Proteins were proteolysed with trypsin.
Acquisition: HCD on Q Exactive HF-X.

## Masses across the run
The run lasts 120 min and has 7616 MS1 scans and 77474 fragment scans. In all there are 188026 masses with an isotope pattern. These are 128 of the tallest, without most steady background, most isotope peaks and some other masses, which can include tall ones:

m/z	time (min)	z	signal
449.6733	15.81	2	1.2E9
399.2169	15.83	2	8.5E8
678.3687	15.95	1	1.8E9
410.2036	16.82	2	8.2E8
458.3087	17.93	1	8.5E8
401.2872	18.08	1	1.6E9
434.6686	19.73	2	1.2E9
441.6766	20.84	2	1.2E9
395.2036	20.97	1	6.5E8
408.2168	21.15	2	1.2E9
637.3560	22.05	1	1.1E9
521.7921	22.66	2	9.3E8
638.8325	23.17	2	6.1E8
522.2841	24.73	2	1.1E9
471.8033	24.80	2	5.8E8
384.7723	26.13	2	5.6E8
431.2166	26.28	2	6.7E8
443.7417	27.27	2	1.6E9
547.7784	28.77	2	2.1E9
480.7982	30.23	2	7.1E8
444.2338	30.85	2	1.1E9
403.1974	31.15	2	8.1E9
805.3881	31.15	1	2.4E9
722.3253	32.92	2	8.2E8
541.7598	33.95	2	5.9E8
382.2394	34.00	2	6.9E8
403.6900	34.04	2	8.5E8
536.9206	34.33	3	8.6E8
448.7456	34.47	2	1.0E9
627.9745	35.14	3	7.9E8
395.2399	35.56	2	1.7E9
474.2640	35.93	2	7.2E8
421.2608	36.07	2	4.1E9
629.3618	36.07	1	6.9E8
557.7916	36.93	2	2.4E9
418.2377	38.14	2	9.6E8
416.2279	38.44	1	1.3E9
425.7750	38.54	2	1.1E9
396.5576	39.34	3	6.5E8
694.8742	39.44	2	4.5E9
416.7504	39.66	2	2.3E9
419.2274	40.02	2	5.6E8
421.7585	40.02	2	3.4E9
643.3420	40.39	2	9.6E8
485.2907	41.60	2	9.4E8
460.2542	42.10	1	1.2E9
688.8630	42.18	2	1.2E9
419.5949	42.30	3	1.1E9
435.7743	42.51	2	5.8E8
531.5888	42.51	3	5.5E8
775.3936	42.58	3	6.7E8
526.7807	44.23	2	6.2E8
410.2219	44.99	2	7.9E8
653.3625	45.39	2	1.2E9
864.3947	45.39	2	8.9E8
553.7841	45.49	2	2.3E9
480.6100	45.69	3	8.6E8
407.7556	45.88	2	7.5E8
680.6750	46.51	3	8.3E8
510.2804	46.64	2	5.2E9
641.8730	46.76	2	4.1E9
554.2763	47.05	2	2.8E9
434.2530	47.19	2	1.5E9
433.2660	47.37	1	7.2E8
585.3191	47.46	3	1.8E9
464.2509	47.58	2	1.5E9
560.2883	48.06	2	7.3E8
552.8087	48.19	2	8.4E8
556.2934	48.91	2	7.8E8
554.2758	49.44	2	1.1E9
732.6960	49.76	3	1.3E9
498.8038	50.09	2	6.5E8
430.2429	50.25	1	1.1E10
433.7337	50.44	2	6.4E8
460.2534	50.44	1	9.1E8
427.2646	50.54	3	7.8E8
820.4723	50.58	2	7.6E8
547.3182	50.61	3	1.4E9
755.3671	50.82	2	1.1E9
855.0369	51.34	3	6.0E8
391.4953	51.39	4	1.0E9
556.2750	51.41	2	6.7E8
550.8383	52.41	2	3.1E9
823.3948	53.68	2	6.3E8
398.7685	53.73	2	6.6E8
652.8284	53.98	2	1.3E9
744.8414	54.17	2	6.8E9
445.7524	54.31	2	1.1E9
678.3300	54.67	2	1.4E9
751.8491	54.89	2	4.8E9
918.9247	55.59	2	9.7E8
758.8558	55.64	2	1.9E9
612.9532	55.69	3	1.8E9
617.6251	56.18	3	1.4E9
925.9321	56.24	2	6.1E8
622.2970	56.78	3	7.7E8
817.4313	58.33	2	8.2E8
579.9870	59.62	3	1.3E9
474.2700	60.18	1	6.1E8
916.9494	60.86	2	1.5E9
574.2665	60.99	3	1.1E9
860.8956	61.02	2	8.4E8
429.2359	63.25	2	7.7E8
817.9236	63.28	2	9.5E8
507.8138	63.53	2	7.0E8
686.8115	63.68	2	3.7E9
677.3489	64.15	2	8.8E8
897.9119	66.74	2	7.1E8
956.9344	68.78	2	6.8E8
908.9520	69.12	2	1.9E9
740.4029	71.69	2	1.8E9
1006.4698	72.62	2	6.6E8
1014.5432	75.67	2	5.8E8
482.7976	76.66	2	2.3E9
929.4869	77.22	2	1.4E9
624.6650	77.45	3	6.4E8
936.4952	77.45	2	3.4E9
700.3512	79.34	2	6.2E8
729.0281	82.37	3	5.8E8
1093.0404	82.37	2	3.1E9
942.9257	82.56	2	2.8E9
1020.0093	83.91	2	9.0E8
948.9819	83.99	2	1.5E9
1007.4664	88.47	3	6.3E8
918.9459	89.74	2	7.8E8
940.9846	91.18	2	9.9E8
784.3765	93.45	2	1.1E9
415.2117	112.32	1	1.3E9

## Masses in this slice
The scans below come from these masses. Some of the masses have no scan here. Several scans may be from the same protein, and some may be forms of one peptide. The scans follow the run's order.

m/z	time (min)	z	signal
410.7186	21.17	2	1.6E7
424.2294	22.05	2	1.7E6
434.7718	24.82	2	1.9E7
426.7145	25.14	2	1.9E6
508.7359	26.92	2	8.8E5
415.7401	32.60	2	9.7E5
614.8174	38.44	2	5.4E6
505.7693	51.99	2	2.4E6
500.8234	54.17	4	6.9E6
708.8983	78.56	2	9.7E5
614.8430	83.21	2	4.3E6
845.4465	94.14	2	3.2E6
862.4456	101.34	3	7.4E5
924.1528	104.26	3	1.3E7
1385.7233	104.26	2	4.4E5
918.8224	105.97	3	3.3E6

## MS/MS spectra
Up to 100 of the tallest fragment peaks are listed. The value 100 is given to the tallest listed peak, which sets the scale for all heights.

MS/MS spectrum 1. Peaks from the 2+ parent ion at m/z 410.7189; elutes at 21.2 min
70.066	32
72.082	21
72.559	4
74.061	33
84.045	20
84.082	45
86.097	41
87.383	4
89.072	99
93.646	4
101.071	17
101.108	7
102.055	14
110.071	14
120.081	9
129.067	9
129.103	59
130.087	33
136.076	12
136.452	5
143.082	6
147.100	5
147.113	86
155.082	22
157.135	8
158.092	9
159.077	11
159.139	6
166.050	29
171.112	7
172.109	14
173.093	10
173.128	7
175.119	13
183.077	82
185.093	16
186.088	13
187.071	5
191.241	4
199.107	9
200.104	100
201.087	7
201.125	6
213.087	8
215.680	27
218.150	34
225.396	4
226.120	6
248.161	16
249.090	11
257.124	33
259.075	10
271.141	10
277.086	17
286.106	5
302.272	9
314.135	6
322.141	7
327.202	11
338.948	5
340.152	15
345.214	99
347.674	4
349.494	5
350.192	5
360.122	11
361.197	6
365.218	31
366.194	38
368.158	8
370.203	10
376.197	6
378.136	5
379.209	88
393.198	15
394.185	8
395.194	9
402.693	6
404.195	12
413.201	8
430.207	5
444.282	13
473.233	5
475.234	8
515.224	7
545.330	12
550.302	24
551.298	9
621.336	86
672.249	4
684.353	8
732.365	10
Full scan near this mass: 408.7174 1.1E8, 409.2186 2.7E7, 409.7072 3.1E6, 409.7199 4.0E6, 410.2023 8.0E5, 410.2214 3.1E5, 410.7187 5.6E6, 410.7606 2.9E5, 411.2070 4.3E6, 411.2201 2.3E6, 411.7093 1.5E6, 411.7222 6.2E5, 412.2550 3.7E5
Leading candidate: AQAGQFAK (75%)
Identified fragments: b2 (200.104), y6 (621.336), y1 (147.113), b2-NH3 (183.077), y1-H2O (129.103), imm K-NH3 (84.082), y2 (218.150), y1-NH3 (130.087), internal QAG (257.124), y3 (365.218), y5 (550.302), imm Q-NH3 (84.045), imm Q (101.071), a2 (172.109), internal AGQF (404.195), b3 (271.141), y7-NH3 (732.365), imm F (120.081), imm K (101.108), y2-NH3 (201.125)

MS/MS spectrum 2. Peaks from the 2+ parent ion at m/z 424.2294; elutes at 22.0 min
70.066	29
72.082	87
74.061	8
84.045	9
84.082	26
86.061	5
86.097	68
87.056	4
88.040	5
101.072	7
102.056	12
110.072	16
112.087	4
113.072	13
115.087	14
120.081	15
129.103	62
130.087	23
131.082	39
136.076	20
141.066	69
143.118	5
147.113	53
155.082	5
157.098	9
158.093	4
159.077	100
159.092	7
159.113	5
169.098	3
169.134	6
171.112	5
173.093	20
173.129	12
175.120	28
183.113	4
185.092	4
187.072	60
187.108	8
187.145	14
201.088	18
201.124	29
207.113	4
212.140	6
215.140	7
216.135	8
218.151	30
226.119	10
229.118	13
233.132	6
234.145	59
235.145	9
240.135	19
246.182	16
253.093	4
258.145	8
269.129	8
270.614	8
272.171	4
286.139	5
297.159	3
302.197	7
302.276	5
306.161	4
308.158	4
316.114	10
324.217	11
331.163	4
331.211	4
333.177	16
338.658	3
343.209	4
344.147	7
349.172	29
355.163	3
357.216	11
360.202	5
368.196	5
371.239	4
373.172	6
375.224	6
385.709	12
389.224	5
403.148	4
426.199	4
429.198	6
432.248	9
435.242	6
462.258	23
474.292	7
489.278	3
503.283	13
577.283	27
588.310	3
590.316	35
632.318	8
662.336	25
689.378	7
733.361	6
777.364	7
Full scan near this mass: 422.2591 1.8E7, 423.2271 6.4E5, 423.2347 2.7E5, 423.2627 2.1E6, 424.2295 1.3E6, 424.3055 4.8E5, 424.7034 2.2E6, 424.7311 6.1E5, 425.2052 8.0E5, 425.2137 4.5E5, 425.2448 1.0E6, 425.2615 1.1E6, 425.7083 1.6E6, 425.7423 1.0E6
Leading candidate: GTVSAVDAK (99%)
Identified fragments: b2 (159.077), imm V (72.082), b2-H2O (141.066), y1-H2O (129.103), y1 (147.113), a2 (131.082), y6 (590.316), y2 (218.151), y2-NH3 (201.124), imm K-NH3 (84.082), y1-NH3 (130.087), b3-H2O (240.135), y3 (333.177), y5 (503.283), internal VSAV (357.216), y4 (432.248), b3 (258.145), imm T (74.061), y7 (689.378), internal SAVD (373.172), imm D (88.040), internal AVD (286.139)

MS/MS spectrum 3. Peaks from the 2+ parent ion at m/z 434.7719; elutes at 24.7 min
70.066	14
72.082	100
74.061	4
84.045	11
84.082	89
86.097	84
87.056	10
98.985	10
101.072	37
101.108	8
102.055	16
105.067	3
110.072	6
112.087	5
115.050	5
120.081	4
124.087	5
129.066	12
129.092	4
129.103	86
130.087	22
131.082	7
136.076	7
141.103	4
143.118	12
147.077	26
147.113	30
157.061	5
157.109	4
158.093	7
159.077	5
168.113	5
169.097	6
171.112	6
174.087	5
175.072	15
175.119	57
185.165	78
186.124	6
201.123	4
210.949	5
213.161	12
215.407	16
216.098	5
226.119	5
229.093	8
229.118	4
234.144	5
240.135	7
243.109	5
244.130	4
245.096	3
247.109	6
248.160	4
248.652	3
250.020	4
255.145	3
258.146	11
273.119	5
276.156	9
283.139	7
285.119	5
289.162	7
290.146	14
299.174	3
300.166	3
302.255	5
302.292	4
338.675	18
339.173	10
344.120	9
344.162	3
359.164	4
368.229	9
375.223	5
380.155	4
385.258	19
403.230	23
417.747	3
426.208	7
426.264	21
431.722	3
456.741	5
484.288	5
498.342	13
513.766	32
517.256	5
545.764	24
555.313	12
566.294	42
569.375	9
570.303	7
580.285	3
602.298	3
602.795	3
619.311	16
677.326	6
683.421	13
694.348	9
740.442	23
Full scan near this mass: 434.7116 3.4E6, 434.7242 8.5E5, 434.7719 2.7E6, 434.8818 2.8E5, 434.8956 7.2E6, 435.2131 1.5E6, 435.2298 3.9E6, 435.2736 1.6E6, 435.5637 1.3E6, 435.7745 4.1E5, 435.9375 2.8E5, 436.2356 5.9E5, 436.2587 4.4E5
Leading candidate: KGNALPLR (99%)
Identified fragments: imm K-NH3 (84.082), imm L/I (86.097), y1 (175.119), y7 (740.442), prec-NH3 2+ (426.264), y3 (385.258), imm P (70.066), y4 (498.342), y6 (683.421), imm N (87.056), y3-NH3 (368.229), y5 (569.375), a1 (101.108), y1-NH3 (158.093), b3-NH3 (283.139), b2-NH3 (169.097), b2 (186.124), imm R-NH3 (112.087), b5 (484.288), internal GNA (243.109), b2-H2O (168.113), y1-H2O (157.109), b3 (300.166)

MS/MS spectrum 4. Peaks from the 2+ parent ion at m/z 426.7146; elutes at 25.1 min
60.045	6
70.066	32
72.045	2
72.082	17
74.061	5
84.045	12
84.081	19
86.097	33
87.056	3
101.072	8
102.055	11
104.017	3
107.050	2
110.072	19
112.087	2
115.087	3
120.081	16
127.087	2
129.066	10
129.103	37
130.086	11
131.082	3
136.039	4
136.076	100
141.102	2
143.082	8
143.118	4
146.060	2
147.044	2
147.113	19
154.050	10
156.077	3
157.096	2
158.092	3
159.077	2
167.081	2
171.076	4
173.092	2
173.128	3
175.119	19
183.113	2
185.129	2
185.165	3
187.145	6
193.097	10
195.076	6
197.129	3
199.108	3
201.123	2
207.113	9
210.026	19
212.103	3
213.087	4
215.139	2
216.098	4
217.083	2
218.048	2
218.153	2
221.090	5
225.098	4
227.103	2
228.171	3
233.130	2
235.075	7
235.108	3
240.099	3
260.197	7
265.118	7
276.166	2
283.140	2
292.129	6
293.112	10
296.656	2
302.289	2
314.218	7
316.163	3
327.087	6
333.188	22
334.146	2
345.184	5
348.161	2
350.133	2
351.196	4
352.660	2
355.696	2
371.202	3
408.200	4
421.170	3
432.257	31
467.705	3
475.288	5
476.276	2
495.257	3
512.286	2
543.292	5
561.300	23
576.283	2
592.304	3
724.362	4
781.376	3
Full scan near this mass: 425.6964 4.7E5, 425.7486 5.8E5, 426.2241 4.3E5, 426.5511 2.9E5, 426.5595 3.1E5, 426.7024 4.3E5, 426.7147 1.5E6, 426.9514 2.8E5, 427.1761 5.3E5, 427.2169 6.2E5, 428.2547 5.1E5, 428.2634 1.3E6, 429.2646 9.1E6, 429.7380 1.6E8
Leading candidate: AGYEVGTR (99%)
Identified fragments: imm Y (136.076), y4 (432.257), y5 (561.300), y3 (333.188), y1 (175.119), imm V (72.082), imm E-H2O (84.045), imm E (102.055), b2 (129.066), a2 (101.072), b3 (292.129), y5-H2O (543.292), imm T (74.061), y6 (724.362), y1-NH3 (158.092), b4 (421.170), y3-NH3 (316.163), internal GYE (350.133), imm R-NH3 (112.087), y2 (276.166)

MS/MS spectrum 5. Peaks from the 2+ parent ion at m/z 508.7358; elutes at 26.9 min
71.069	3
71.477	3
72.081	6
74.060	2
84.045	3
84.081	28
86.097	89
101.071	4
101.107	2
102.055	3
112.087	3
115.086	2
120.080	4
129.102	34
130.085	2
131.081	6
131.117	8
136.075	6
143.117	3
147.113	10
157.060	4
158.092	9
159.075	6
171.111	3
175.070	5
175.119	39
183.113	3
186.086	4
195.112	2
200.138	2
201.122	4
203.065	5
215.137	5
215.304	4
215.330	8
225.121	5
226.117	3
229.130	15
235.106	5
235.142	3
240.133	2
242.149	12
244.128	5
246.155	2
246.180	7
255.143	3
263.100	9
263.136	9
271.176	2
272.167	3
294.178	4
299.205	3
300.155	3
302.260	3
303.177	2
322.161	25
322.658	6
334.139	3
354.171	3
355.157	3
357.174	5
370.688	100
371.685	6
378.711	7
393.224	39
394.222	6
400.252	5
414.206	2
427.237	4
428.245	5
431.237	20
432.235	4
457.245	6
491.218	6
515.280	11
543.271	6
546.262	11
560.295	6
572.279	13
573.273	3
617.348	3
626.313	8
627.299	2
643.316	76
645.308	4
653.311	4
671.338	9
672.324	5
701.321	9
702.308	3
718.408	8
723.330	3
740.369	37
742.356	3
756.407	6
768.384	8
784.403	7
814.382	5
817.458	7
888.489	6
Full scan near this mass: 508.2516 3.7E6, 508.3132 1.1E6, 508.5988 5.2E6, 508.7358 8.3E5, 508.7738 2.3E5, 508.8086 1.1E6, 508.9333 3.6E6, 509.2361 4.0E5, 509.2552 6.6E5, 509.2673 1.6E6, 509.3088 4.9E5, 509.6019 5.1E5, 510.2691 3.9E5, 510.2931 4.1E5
Leading candidate: SDLEDNAPR (98%)
Identified fragments: imm L/I (86.097), y1 (175.119), y4 2+ (229.130), y5 (572.279), y6 (701.321), y1-NH3 (158.092), y4 (457.245), a2 (175.070), b2 (203.065), imm R-NH3 (112.087), imm E (102.055), y2-NH3 (255.143), y2 (272.167), imm E-H2O (84.045)

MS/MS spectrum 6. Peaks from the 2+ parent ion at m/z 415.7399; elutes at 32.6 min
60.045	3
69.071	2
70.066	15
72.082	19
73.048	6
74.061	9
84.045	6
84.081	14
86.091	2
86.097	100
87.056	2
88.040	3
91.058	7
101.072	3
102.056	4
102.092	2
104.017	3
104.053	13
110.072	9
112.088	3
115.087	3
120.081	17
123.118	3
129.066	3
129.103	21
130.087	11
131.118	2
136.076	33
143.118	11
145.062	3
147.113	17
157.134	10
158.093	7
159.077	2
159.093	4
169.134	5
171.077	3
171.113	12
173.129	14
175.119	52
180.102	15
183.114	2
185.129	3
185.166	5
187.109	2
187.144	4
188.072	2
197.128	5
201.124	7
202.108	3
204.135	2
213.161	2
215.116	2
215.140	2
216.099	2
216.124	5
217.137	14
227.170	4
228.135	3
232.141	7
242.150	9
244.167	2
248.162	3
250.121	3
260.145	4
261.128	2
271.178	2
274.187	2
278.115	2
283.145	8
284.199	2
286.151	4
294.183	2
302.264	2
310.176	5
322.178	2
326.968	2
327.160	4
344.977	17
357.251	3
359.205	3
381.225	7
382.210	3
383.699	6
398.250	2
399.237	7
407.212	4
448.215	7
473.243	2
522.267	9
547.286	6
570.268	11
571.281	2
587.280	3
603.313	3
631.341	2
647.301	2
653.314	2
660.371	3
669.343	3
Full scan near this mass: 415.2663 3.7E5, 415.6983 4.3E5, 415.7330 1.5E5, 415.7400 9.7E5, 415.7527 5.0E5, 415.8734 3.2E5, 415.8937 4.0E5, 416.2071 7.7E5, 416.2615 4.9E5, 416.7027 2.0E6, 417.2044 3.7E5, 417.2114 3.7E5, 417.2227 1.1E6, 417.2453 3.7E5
Leading candidate: VALVTDGR (30%) or LGIVDSAR (15%)
More than one sequence is compatible with the scan.
Identified fragments for the leading candidate: imm L/I (86.097), y1 (175.119), imm V (72.082), b2 (171.113), a2 (143.118), imm T (74.061), y4 (448.215), y1-NH3 (158.093), y2 (232.141), y5 (547.286), imm R-NH3 (112.088), y6 (660.371), imm D (88.040), b3 (284.199), y4-NH3 2+ (216.099), y2-NH3 (215.116), y6-NH3 2+ (322.178)

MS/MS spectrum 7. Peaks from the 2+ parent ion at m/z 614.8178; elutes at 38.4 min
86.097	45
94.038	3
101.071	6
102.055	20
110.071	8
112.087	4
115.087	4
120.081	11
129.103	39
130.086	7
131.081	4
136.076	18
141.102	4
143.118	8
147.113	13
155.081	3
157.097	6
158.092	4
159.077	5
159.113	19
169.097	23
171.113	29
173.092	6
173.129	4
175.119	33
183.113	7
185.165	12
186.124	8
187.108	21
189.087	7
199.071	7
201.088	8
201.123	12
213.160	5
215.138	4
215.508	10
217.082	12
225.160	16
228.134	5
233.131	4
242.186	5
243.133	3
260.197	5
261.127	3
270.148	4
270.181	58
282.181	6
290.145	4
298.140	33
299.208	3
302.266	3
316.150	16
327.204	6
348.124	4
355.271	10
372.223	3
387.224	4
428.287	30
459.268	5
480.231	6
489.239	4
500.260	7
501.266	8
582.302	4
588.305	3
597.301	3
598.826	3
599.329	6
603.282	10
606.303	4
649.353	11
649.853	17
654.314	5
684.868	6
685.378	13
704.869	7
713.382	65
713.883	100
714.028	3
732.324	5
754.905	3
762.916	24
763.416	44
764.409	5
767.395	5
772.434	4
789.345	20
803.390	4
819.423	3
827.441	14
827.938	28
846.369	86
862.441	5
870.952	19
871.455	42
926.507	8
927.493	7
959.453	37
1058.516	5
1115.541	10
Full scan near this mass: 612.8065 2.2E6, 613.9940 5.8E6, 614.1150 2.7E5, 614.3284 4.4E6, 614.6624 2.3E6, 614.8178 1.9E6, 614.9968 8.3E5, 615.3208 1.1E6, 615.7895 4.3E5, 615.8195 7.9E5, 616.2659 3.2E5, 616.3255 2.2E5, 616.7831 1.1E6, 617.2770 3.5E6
Leading candidate: IGVLGGENAQDR (75%)
Identified fragments: y8 (846.369), b3 (270.181), imm L/I (86.097), y9 (959.453), y1 (175.119), b2 (171.113), y7 (789.345), imm E (102.055), y11 (1115.541), y5 (603.282), a2 (143.118), internal GVLG (327.204), y9 2+ (480.231), imm Q (101.071), internal LGG (228.134), y6 (732.324), a3 (242.186), y10 (1058.516), y1-NH3 (158.092), y2 (290.145), y4 (489.239), imm R-NH3 (112.087), prec-NH3 2+ (606.303)

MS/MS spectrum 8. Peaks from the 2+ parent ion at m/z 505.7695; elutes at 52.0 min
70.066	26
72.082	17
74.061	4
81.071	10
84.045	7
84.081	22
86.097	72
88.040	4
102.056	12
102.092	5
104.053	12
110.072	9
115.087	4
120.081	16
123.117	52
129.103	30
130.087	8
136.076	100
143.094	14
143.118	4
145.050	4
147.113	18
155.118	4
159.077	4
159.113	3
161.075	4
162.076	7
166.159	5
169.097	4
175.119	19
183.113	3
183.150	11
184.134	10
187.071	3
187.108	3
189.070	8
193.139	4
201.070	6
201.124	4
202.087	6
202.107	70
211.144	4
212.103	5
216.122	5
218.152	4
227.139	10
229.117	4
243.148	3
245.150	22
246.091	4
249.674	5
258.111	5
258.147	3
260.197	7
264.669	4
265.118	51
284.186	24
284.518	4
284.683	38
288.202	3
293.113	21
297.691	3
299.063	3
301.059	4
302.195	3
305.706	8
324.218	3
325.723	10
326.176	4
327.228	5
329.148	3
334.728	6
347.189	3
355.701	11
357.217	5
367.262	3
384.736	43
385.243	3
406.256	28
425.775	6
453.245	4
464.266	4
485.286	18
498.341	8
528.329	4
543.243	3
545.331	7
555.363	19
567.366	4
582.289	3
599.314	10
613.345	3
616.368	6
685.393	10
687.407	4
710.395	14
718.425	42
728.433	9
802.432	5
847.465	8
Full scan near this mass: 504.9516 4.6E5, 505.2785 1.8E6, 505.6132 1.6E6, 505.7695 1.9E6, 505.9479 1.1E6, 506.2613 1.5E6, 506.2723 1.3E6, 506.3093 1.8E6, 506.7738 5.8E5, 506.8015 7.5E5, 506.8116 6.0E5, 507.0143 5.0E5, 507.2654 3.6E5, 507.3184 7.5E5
Leading candidate: YEYGPILR (99%)
Identified fragments: imm Y (136.076), imm L/I (86.097), a2 (265.118), y6 (718.425), imm P (70.066), b2 (293.113), y1 (175.119), y5 (555.363), imm E (102.056), y7 (847.465), y4 (498.341), imm E-H2O (84.045), y4 2+ (249.674), y2 (288.202)
Another precursor seems to contribute: KNLNELDAAADVIK [z=3] - y1 (147.113), y2 (260.197), y5 (545.331), b5 (599.314), y6 (616.368), y7 (687.407), y8 (802.432)

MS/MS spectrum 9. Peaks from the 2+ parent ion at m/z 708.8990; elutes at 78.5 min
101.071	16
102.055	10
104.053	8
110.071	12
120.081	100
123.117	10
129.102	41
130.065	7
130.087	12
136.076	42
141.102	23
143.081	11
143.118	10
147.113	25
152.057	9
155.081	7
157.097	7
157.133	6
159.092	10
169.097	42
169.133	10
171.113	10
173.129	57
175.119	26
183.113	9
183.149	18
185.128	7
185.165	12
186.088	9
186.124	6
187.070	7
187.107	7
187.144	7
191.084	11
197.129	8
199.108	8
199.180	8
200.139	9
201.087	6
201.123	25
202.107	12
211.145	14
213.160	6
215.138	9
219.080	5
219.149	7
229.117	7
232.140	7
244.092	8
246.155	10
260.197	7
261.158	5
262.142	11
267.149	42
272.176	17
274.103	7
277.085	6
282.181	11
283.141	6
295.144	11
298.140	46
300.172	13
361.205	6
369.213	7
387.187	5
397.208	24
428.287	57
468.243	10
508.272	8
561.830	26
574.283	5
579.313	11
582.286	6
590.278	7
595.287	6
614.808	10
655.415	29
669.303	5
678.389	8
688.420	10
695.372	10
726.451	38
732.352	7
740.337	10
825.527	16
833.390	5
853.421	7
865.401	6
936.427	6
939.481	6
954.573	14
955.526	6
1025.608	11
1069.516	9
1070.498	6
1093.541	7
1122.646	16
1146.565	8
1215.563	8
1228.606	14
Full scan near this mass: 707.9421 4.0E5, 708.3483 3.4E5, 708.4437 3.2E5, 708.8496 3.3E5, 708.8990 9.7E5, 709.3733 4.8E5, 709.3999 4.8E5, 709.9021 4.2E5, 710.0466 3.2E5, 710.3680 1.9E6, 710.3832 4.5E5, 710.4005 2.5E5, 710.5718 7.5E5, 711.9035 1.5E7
Leading candidate: FFPAEVAGGIPALK (99%)
Identified fragments: imm F (120.081), y4 (428.287), internal PAE (298.140), a2 (267.149), y1-H2O (129.102), y8 (726.451), y7 (655.415), y12 2+ (561.830), y1 (147.113), internal PAEV (397.208), y12 (1122.646), y9 (825.527), y1-NH3 (130.087), internal IPA (282.181), b2 (295.144), y11 (1025.608), internal PAEVA (468.243), imm E (102.055), internal AGG (186.088), y2 (260.197)

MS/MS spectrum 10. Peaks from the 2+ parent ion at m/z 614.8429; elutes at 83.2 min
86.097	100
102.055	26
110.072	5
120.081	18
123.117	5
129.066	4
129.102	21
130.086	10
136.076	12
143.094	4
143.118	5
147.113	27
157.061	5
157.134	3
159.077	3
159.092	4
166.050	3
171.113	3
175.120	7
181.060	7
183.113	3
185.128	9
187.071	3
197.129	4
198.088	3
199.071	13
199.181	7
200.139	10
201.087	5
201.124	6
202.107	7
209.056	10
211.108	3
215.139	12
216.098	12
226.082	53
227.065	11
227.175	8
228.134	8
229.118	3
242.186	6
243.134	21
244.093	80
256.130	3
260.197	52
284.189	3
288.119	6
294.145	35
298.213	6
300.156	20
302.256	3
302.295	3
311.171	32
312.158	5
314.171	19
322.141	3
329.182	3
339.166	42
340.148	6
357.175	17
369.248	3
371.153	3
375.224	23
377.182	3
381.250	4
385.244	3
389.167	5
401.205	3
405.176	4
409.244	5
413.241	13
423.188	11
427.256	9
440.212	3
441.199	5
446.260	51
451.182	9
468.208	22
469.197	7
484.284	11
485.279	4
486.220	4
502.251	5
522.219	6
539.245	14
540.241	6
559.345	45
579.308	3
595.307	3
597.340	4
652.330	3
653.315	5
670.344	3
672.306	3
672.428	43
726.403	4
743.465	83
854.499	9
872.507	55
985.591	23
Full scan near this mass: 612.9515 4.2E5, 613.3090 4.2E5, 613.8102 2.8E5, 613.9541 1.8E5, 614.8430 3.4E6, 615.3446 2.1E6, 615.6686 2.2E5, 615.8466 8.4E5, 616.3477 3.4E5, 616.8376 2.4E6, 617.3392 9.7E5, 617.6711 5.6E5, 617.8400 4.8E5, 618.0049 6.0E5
Leading candidate: not identified

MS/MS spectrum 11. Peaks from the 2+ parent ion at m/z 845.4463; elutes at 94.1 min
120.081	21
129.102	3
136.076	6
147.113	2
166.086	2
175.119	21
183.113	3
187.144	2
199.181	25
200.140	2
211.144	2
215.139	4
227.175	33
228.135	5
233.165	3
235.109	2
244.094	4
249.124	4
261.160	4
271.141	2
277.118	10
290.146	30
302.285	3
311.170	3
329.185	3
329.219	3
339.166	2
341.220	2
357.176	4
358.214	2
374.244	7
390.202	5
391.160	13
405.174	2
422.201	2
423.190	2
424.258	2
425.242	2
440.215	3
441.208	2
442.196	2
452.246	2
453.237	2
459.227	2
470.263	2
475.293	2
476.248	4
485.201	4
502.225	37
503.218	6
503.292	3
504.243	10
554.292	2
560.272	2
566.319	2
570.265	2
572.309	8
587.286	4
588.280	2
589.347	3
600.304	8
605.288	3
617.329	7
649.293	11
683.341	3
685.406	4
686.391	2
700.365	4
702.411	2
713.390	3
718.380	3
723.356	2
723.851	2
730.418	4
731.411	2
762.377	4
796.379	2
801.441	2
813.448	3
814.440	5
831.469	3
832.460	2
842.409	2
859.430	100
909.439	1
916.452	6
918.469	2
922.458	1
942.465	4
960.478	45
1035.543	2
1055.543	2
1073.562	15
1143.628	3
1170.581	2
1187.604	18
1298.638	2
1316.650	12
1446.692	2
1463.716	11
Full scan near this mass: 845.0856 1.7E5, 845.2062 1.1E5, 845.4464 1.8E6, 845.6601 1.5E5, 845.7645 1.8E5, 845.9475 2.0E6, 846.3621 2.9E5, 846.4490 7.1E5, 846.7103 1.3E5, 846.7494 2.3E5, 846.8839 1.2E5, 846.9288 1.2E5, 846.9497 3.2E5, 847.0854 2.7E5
Leading candidate: FQEVLDVELPTFPR (50%) or IFPNGLDMALIVDDR with an M+1 precursor (25%)
More than one sequence is compatible with the scan.
Identified fragments for the leading candidate: b8 (960.478), y1 (175.119), imm F (120.081), b9 (1073.562), b4 (504.243), b5-NH3 (600.304), b5 (617.329), y6 (730.418), internal QEV (357.176), a4 (476.248), b8-H2O (942.465), y6-NH3 (713.390), b10 (1170.581), b3 (405.174), internal QEV-H2O (339.166), b9-H2O (1055.543), internal QEVL (470.263)

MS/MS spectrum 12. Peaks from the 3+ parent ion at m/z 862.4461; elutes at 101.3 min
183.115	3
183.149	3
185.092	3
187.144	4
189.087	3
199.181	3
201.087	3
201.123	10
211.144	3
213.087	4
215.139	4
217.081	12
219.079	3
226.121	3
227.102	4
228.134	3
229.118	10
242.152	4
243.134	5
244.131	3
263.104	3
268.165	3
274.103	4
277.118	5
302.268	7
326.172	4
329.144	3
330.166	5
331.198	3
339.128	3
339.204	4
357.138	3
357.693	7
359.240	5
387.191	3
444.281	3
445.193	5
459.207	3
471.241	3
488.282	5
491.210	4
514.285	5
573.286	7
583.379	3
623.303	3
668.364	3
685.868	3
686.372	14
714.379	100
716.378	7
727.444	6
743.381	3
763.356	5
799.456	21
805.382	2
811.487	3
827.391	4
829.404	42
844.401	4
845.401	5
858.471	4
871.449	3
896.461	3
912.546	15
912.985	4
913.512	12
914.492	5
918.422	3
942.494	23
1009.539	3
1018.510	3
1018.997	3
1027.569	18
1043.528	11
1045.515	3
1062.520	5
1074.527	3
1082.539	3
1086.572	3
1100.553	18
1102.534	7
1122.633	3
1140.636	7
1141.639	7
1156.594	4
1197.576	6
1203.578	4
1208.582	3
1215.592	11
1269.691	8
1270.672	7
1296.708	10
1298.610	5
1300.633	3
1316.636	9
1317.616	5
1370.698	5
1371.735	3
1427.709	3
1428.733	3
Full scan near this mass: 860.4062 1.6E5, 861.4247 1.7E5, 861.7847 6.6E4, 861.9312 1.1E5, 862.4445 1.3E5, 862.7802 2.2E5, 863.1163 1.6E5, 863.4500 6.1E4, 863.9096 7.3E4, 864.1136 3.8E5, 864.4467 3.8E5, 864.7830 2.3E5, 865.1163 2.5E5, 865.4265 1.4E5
Leading candidate: TDLDKLIIDLETDGTLDPEEAIR (99%)
Identified fragments: y6 (714.379), y7 (829.404), y8 (942.494), b7 (799.456), b9 (1027.569), y10 (1100.553), b8 (912.546), b6 (686.372), b2 (217.081), y11 (1215.592), y9 (1043.528), internal DL (229.118), internal DL-CO (201.123), y12 (1316.636), b11 (1269.691), y6 2+ (357.693), b10 isotope (1141.639), b5 (573.286), b10 (1140.636), y11-H2O (1197.576), internal LE (243.134), y3 (359.240), b9 2+ (514.285), y4 (488.282), b3 (330.166), b4 (445.193), y12-H2O (1298.610), internal DP (213.087), internal TL (215.139), internal TL-CO (187.144), internal PE (227.102), internal TDG (274.103), internal LDP (326.172), a2 (189.087), y10-H2O (1082.539), b12 2+ (685.868), b6-H2O (668.364), internal DK (244.131), b10-H2O (1122.633), internal DP-CO (185.092), internal DLET (459.207), internal EA (201.087), b13 2+ (743.381)

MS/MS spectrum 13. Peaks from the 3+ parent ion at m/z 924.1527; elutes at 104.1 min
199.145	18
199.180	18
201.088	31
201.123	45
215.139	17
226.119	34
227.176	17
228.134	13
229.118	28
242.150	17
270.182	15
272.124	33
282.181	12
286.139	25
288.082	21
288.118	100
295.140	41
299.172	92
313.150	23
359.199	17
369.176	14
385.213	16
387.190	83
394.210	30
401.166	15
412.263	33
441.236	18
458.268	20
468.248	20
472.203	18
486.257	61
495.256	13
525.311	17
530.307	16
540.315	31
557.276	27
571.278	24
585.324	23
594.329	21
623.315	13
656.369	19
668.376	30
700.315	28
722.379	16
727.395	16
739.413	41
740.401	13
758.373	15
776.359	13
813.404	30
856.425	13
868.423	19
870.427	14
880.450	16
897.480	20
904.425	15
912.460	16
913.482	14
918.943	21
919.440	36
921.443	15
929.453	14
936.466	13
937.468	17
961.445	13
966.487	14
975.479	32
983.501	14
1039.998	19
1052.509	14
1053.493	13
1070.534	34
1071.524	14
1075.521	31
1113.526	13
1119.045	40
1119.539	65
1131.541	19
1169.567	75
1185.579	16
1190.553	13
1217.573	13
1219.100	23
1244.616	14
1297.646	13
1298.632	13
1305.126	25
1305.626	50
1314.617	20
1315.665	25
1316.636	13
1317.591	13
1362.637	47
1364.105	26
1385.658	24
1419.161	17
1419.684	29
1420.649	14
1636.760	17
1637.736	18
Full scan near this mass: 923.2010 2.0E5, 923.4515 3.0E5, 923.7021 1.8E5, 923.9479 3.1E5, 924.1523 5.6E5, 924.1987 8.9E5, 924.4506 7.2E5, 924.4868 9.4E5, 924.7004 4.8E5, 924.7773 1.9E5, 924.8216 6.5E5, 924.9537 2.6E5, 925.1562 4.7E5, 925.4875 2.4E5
Leading candidate: ANILQQAGTSM(+15.99)LAQANQTPQSVLSLLG (90%)
Identified fragments: b3 (299.172), b7 (739.413), b4 (412.263), b5 (540.315), b6 (668.376), b13 (1315.665), b9 (897.480), b11 (1131.541), b9-NH3 (880.450), b7-NH3 (722.379), b12 (1244.616), b10-H2O (966.487), b13-H2O (1297.646), b13-NH3 (1298.632), b11-H2O (1113.526)
Another precursor seems to contribute: TGEVVVAAELDGDVTSAELTVNHAEDSAVLEVC(+57.02)HR [z=4] - b3 (288.118), b4 (387.190), b5 (486.257), y4 (571.278), b6 (585.324), b8 (727.395), y6 (813.404), y11 (1314.617), y12 (1385.658), y14 (1636.760)

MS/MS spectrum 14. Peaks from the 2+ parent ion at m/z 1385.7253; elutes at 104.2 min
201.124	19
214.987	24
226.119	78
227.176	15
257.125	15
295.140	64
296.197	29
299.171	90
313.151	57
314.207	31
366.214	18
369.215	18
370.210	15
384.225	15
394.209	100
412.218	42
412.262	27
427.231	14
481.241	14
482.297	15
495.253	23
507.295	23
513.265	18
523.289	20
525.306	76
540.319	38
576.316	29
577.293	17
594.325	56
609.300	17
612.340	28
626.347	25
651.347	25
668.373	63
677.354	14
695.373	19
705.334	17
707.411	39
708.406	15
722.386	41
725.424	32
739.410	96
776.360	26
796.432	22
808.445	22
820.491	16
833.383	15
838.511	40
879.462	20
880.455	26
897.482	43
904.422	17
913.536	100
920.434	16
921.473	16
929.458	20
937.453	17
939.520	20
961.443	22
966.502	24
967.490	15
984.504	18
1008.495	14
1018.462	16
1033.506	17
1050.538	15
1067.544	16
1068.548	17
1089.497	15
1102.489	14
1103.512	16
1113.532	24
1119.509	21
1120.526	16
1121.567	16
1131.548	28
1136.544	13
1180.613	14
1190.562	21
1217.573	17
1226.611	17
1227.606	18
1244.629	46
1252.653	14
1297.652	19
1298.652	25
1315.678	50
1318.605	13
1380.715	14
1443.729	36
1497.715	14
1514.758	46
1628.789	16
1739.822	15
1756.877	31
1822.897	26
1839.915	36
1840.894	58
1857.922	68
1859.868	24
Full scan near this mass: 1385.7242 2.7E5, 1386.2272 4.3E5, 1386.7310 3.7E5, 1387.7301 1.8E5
Same neutral mass as scan 13, in a different charge state and at about the same time. Shared peaks include scan 13's b4, b5, b6, b7, b9, b11, b12 and b13.
Leading candidate: ANILQQAGTSM(+15.99)LAQANQTPQSVLSLLG (99%)
Identified fragments: y9 (913.536), b7 (739.410), b3 (299.171), internal PQ (226.119), internal PQSVL (525.306), b18 (1857.922), internal PQS-H2O (295.140), b6 (668.373), b18-NH3 (1840.894), internal PQS (313.151), b13 (1315.678), b12 (1244.629), b15 (1514.758), b9 (897.482), internal PQSV (412.218), b7-NH3 (722.386), b5 (540.319), b14 (1443.729), b18-H2O (1839.915), b17 (1756.877), internal LSL (314.207), internal LSL-H2O (296.197), b11 (1131.548), internal PQSVLS (612.340), b4 (412.262), b9-NH3 (880.455), b13-NH3 (1298.652), b6-NH3 (651.347), b11-H2O (1113.532), b10-H2O (966.502), b8 (796.432), b9-H2O (879.462), b5-NH3 (523.289), b13-H2O (1297.652), internal LS (201.124), b10 (984.504), b12-NH3 (1227.606), b12-H2O (1226.611), b11-CH4SO isotope (1068.548), b11-CH4SO (1067.544), b16 (1628.789), internal QQ (257.125), internal IL (227.176), b17-NH3 (1739.822), internal LAQA (384.225), b10-NH3 (967.490), internal LQQ (370.210)

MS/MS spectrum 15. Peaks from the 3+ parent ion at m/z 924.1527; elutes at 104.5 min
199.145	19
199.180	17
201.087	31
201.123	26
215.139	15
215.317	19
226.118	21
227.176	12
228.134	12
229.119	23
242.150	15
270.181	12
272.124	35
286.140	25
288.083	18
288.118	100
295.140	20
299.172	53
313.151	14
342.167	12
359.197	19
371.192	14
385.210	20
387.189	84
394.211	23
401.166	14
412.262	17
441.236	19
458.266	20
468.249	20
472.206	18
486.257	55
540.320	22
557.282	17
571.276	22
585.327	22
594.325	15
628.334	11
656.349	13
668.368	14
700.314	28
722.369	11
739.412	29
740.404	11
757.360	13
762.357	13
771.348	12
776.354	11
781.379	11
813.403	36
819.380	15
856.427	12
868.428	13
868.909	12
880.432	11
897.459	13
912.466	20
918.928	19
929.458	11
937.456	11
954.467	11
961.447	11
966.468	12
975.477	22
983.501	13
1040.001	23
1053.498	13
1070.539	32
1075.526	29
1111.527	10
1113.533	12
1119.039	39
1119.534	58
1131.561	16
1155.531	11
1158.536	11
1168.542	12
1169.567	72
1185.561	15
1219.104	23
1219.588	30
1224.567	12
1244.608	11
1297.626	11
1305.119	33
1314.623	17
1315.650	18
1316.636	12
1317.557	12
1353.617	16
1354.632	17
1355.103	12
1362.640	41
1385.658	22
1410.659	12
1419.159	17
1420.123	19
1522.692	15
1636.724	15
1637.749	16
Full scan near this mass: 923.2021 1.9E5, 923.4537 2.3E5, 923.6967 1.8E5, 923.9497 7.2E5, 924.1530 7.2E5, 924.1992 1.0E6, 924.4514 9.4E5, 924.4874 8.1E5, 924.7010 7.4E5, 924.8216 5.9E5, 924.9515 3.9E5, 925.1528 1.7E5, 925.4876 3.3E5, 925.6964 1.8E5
The same precursor as scan 13 and at about the same time. Shared peaks include scan 13's b3, b4, b5, b6, b7, b11, b12 and b13.
Leading candidate: ANILQQAGTSM(+15.99)LAQANQTPQSVLSLLG (90%)
Identified fragments: b3 (299.172), b7 (739.412), b5 (540.320), b13 (1315.650), b4 (412.262), b11 (1131.561), b6 (668.368), b11-H2O (1113.533), b12 (1244.608)
Another precursor seems to contribute: TGEVVVAAELDGDVTSAELTVNHAEDSAVLEVC(+57.02)HR [z=4] - b3 (288.118), b4 (387.189), y3 (472.206), b5 (486.257), y4 (571.276), b6 (585.327), y6 (813.403), y9 (1070.539), y12 (1385.658)

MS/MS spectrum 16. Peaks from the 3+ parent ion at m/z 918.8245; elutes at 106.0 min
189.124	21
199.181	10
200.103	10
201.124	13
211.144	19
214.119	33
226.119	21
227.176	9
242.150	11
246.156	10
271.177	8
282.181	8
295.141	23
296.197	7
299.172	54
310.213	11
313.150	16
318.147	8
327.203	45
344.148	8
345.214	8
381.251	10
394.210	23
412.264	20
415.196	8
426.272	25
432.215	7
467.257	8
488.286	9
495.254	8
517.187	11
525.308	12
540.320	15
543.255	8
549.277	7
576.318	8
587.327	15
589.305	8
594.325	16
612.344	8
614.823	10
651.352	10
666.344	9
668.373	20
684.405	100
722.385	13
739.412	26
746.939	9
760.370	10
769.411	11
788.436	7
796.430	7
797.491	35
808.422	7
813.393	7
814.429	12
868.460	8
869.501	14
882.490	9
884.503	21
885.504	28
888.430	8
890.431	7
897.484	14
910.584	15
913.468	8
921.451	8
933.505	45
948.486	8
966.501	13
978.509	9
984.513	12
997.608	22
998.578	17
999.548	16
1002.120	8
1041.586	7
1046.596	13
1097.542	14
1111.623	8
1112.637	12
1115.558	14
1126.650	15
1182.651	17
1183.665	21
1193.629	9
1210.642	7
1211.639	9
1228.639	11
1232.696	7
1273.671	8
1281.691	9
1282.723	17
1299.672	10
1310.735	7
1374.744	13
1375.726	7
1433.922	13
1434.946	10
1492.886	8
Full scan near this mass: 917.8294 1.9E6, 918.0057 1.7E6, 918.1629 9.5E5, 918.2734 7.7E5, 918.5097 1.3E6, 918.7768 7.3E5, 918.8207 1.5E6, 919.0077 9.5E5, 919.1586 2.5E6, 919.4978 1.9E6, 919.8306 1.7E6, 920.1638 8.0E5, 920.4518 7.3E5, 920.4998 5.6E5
Against scan 14, this peptide measures about 15.98 Da lighter. Shared peaks include that scan's b3, b4, b5, b6, b7, b8, b9 and b10. Moved by the same mass: that scan's b11 to 1115.558, b12 to 1228.639, b13 to 1299.672.
Leading candidate: ANILQQAGTSMLAQANQTPQSVLSLLG (90%)
Identified fragments: b3 (299.172), b7 (739.412), internal PQS-H2O (295.141), y2 (189.124), b4 (412.264), b6 (668.373), internal PQS (313.150), b5 (540.320), b11 (1115.558), b11-H2O (1097.542), b9 (897.484), b10-H2O (966.501), b7-NH3 (722.385), b10 (984.513), internal PQSVL (525.308), b12 (1228.639), b13 (1299.672), b6-NH3 (651.352), b12-H2O isotope (1211.639), a3 (271.177), internal ANQT (415.196), b8 (796.430), b12-H2O (1210.642)

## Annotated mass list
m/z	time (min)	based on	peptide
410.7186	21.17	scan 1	AQAGQFAK (uncertain)
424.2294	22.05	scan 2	GTVSAVDAK
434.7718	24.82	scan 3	KGNALPLR
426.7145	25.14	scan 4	AGYEVGTR
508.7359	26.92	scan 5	SDLEDNAPR
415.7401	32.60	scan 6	VALVTDGR (only a guess)
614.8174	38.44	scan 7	IGVLGGENAQDR (uncertain)
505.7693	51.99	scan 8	YEYGPILR
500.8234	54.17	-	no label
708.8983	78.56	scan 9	FFPAEVAGGIPALK
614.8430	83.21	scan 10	no label
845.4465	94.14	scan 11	FQEVLDVELPTFPR (uncertain)
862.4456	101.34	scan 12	TDLDKLIIDLETDGTLDPEEAIR
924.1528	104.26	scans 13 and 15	ANILQQAGTSM(+15.99)LAQANQTPQSVLSLLG
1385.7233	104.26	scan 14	ANILQQAGTSM(+15.99)LAQANQTPQSVLSLLG
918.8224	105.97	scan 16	ANILQQAGTSMLAQANQTPQSVLSLLG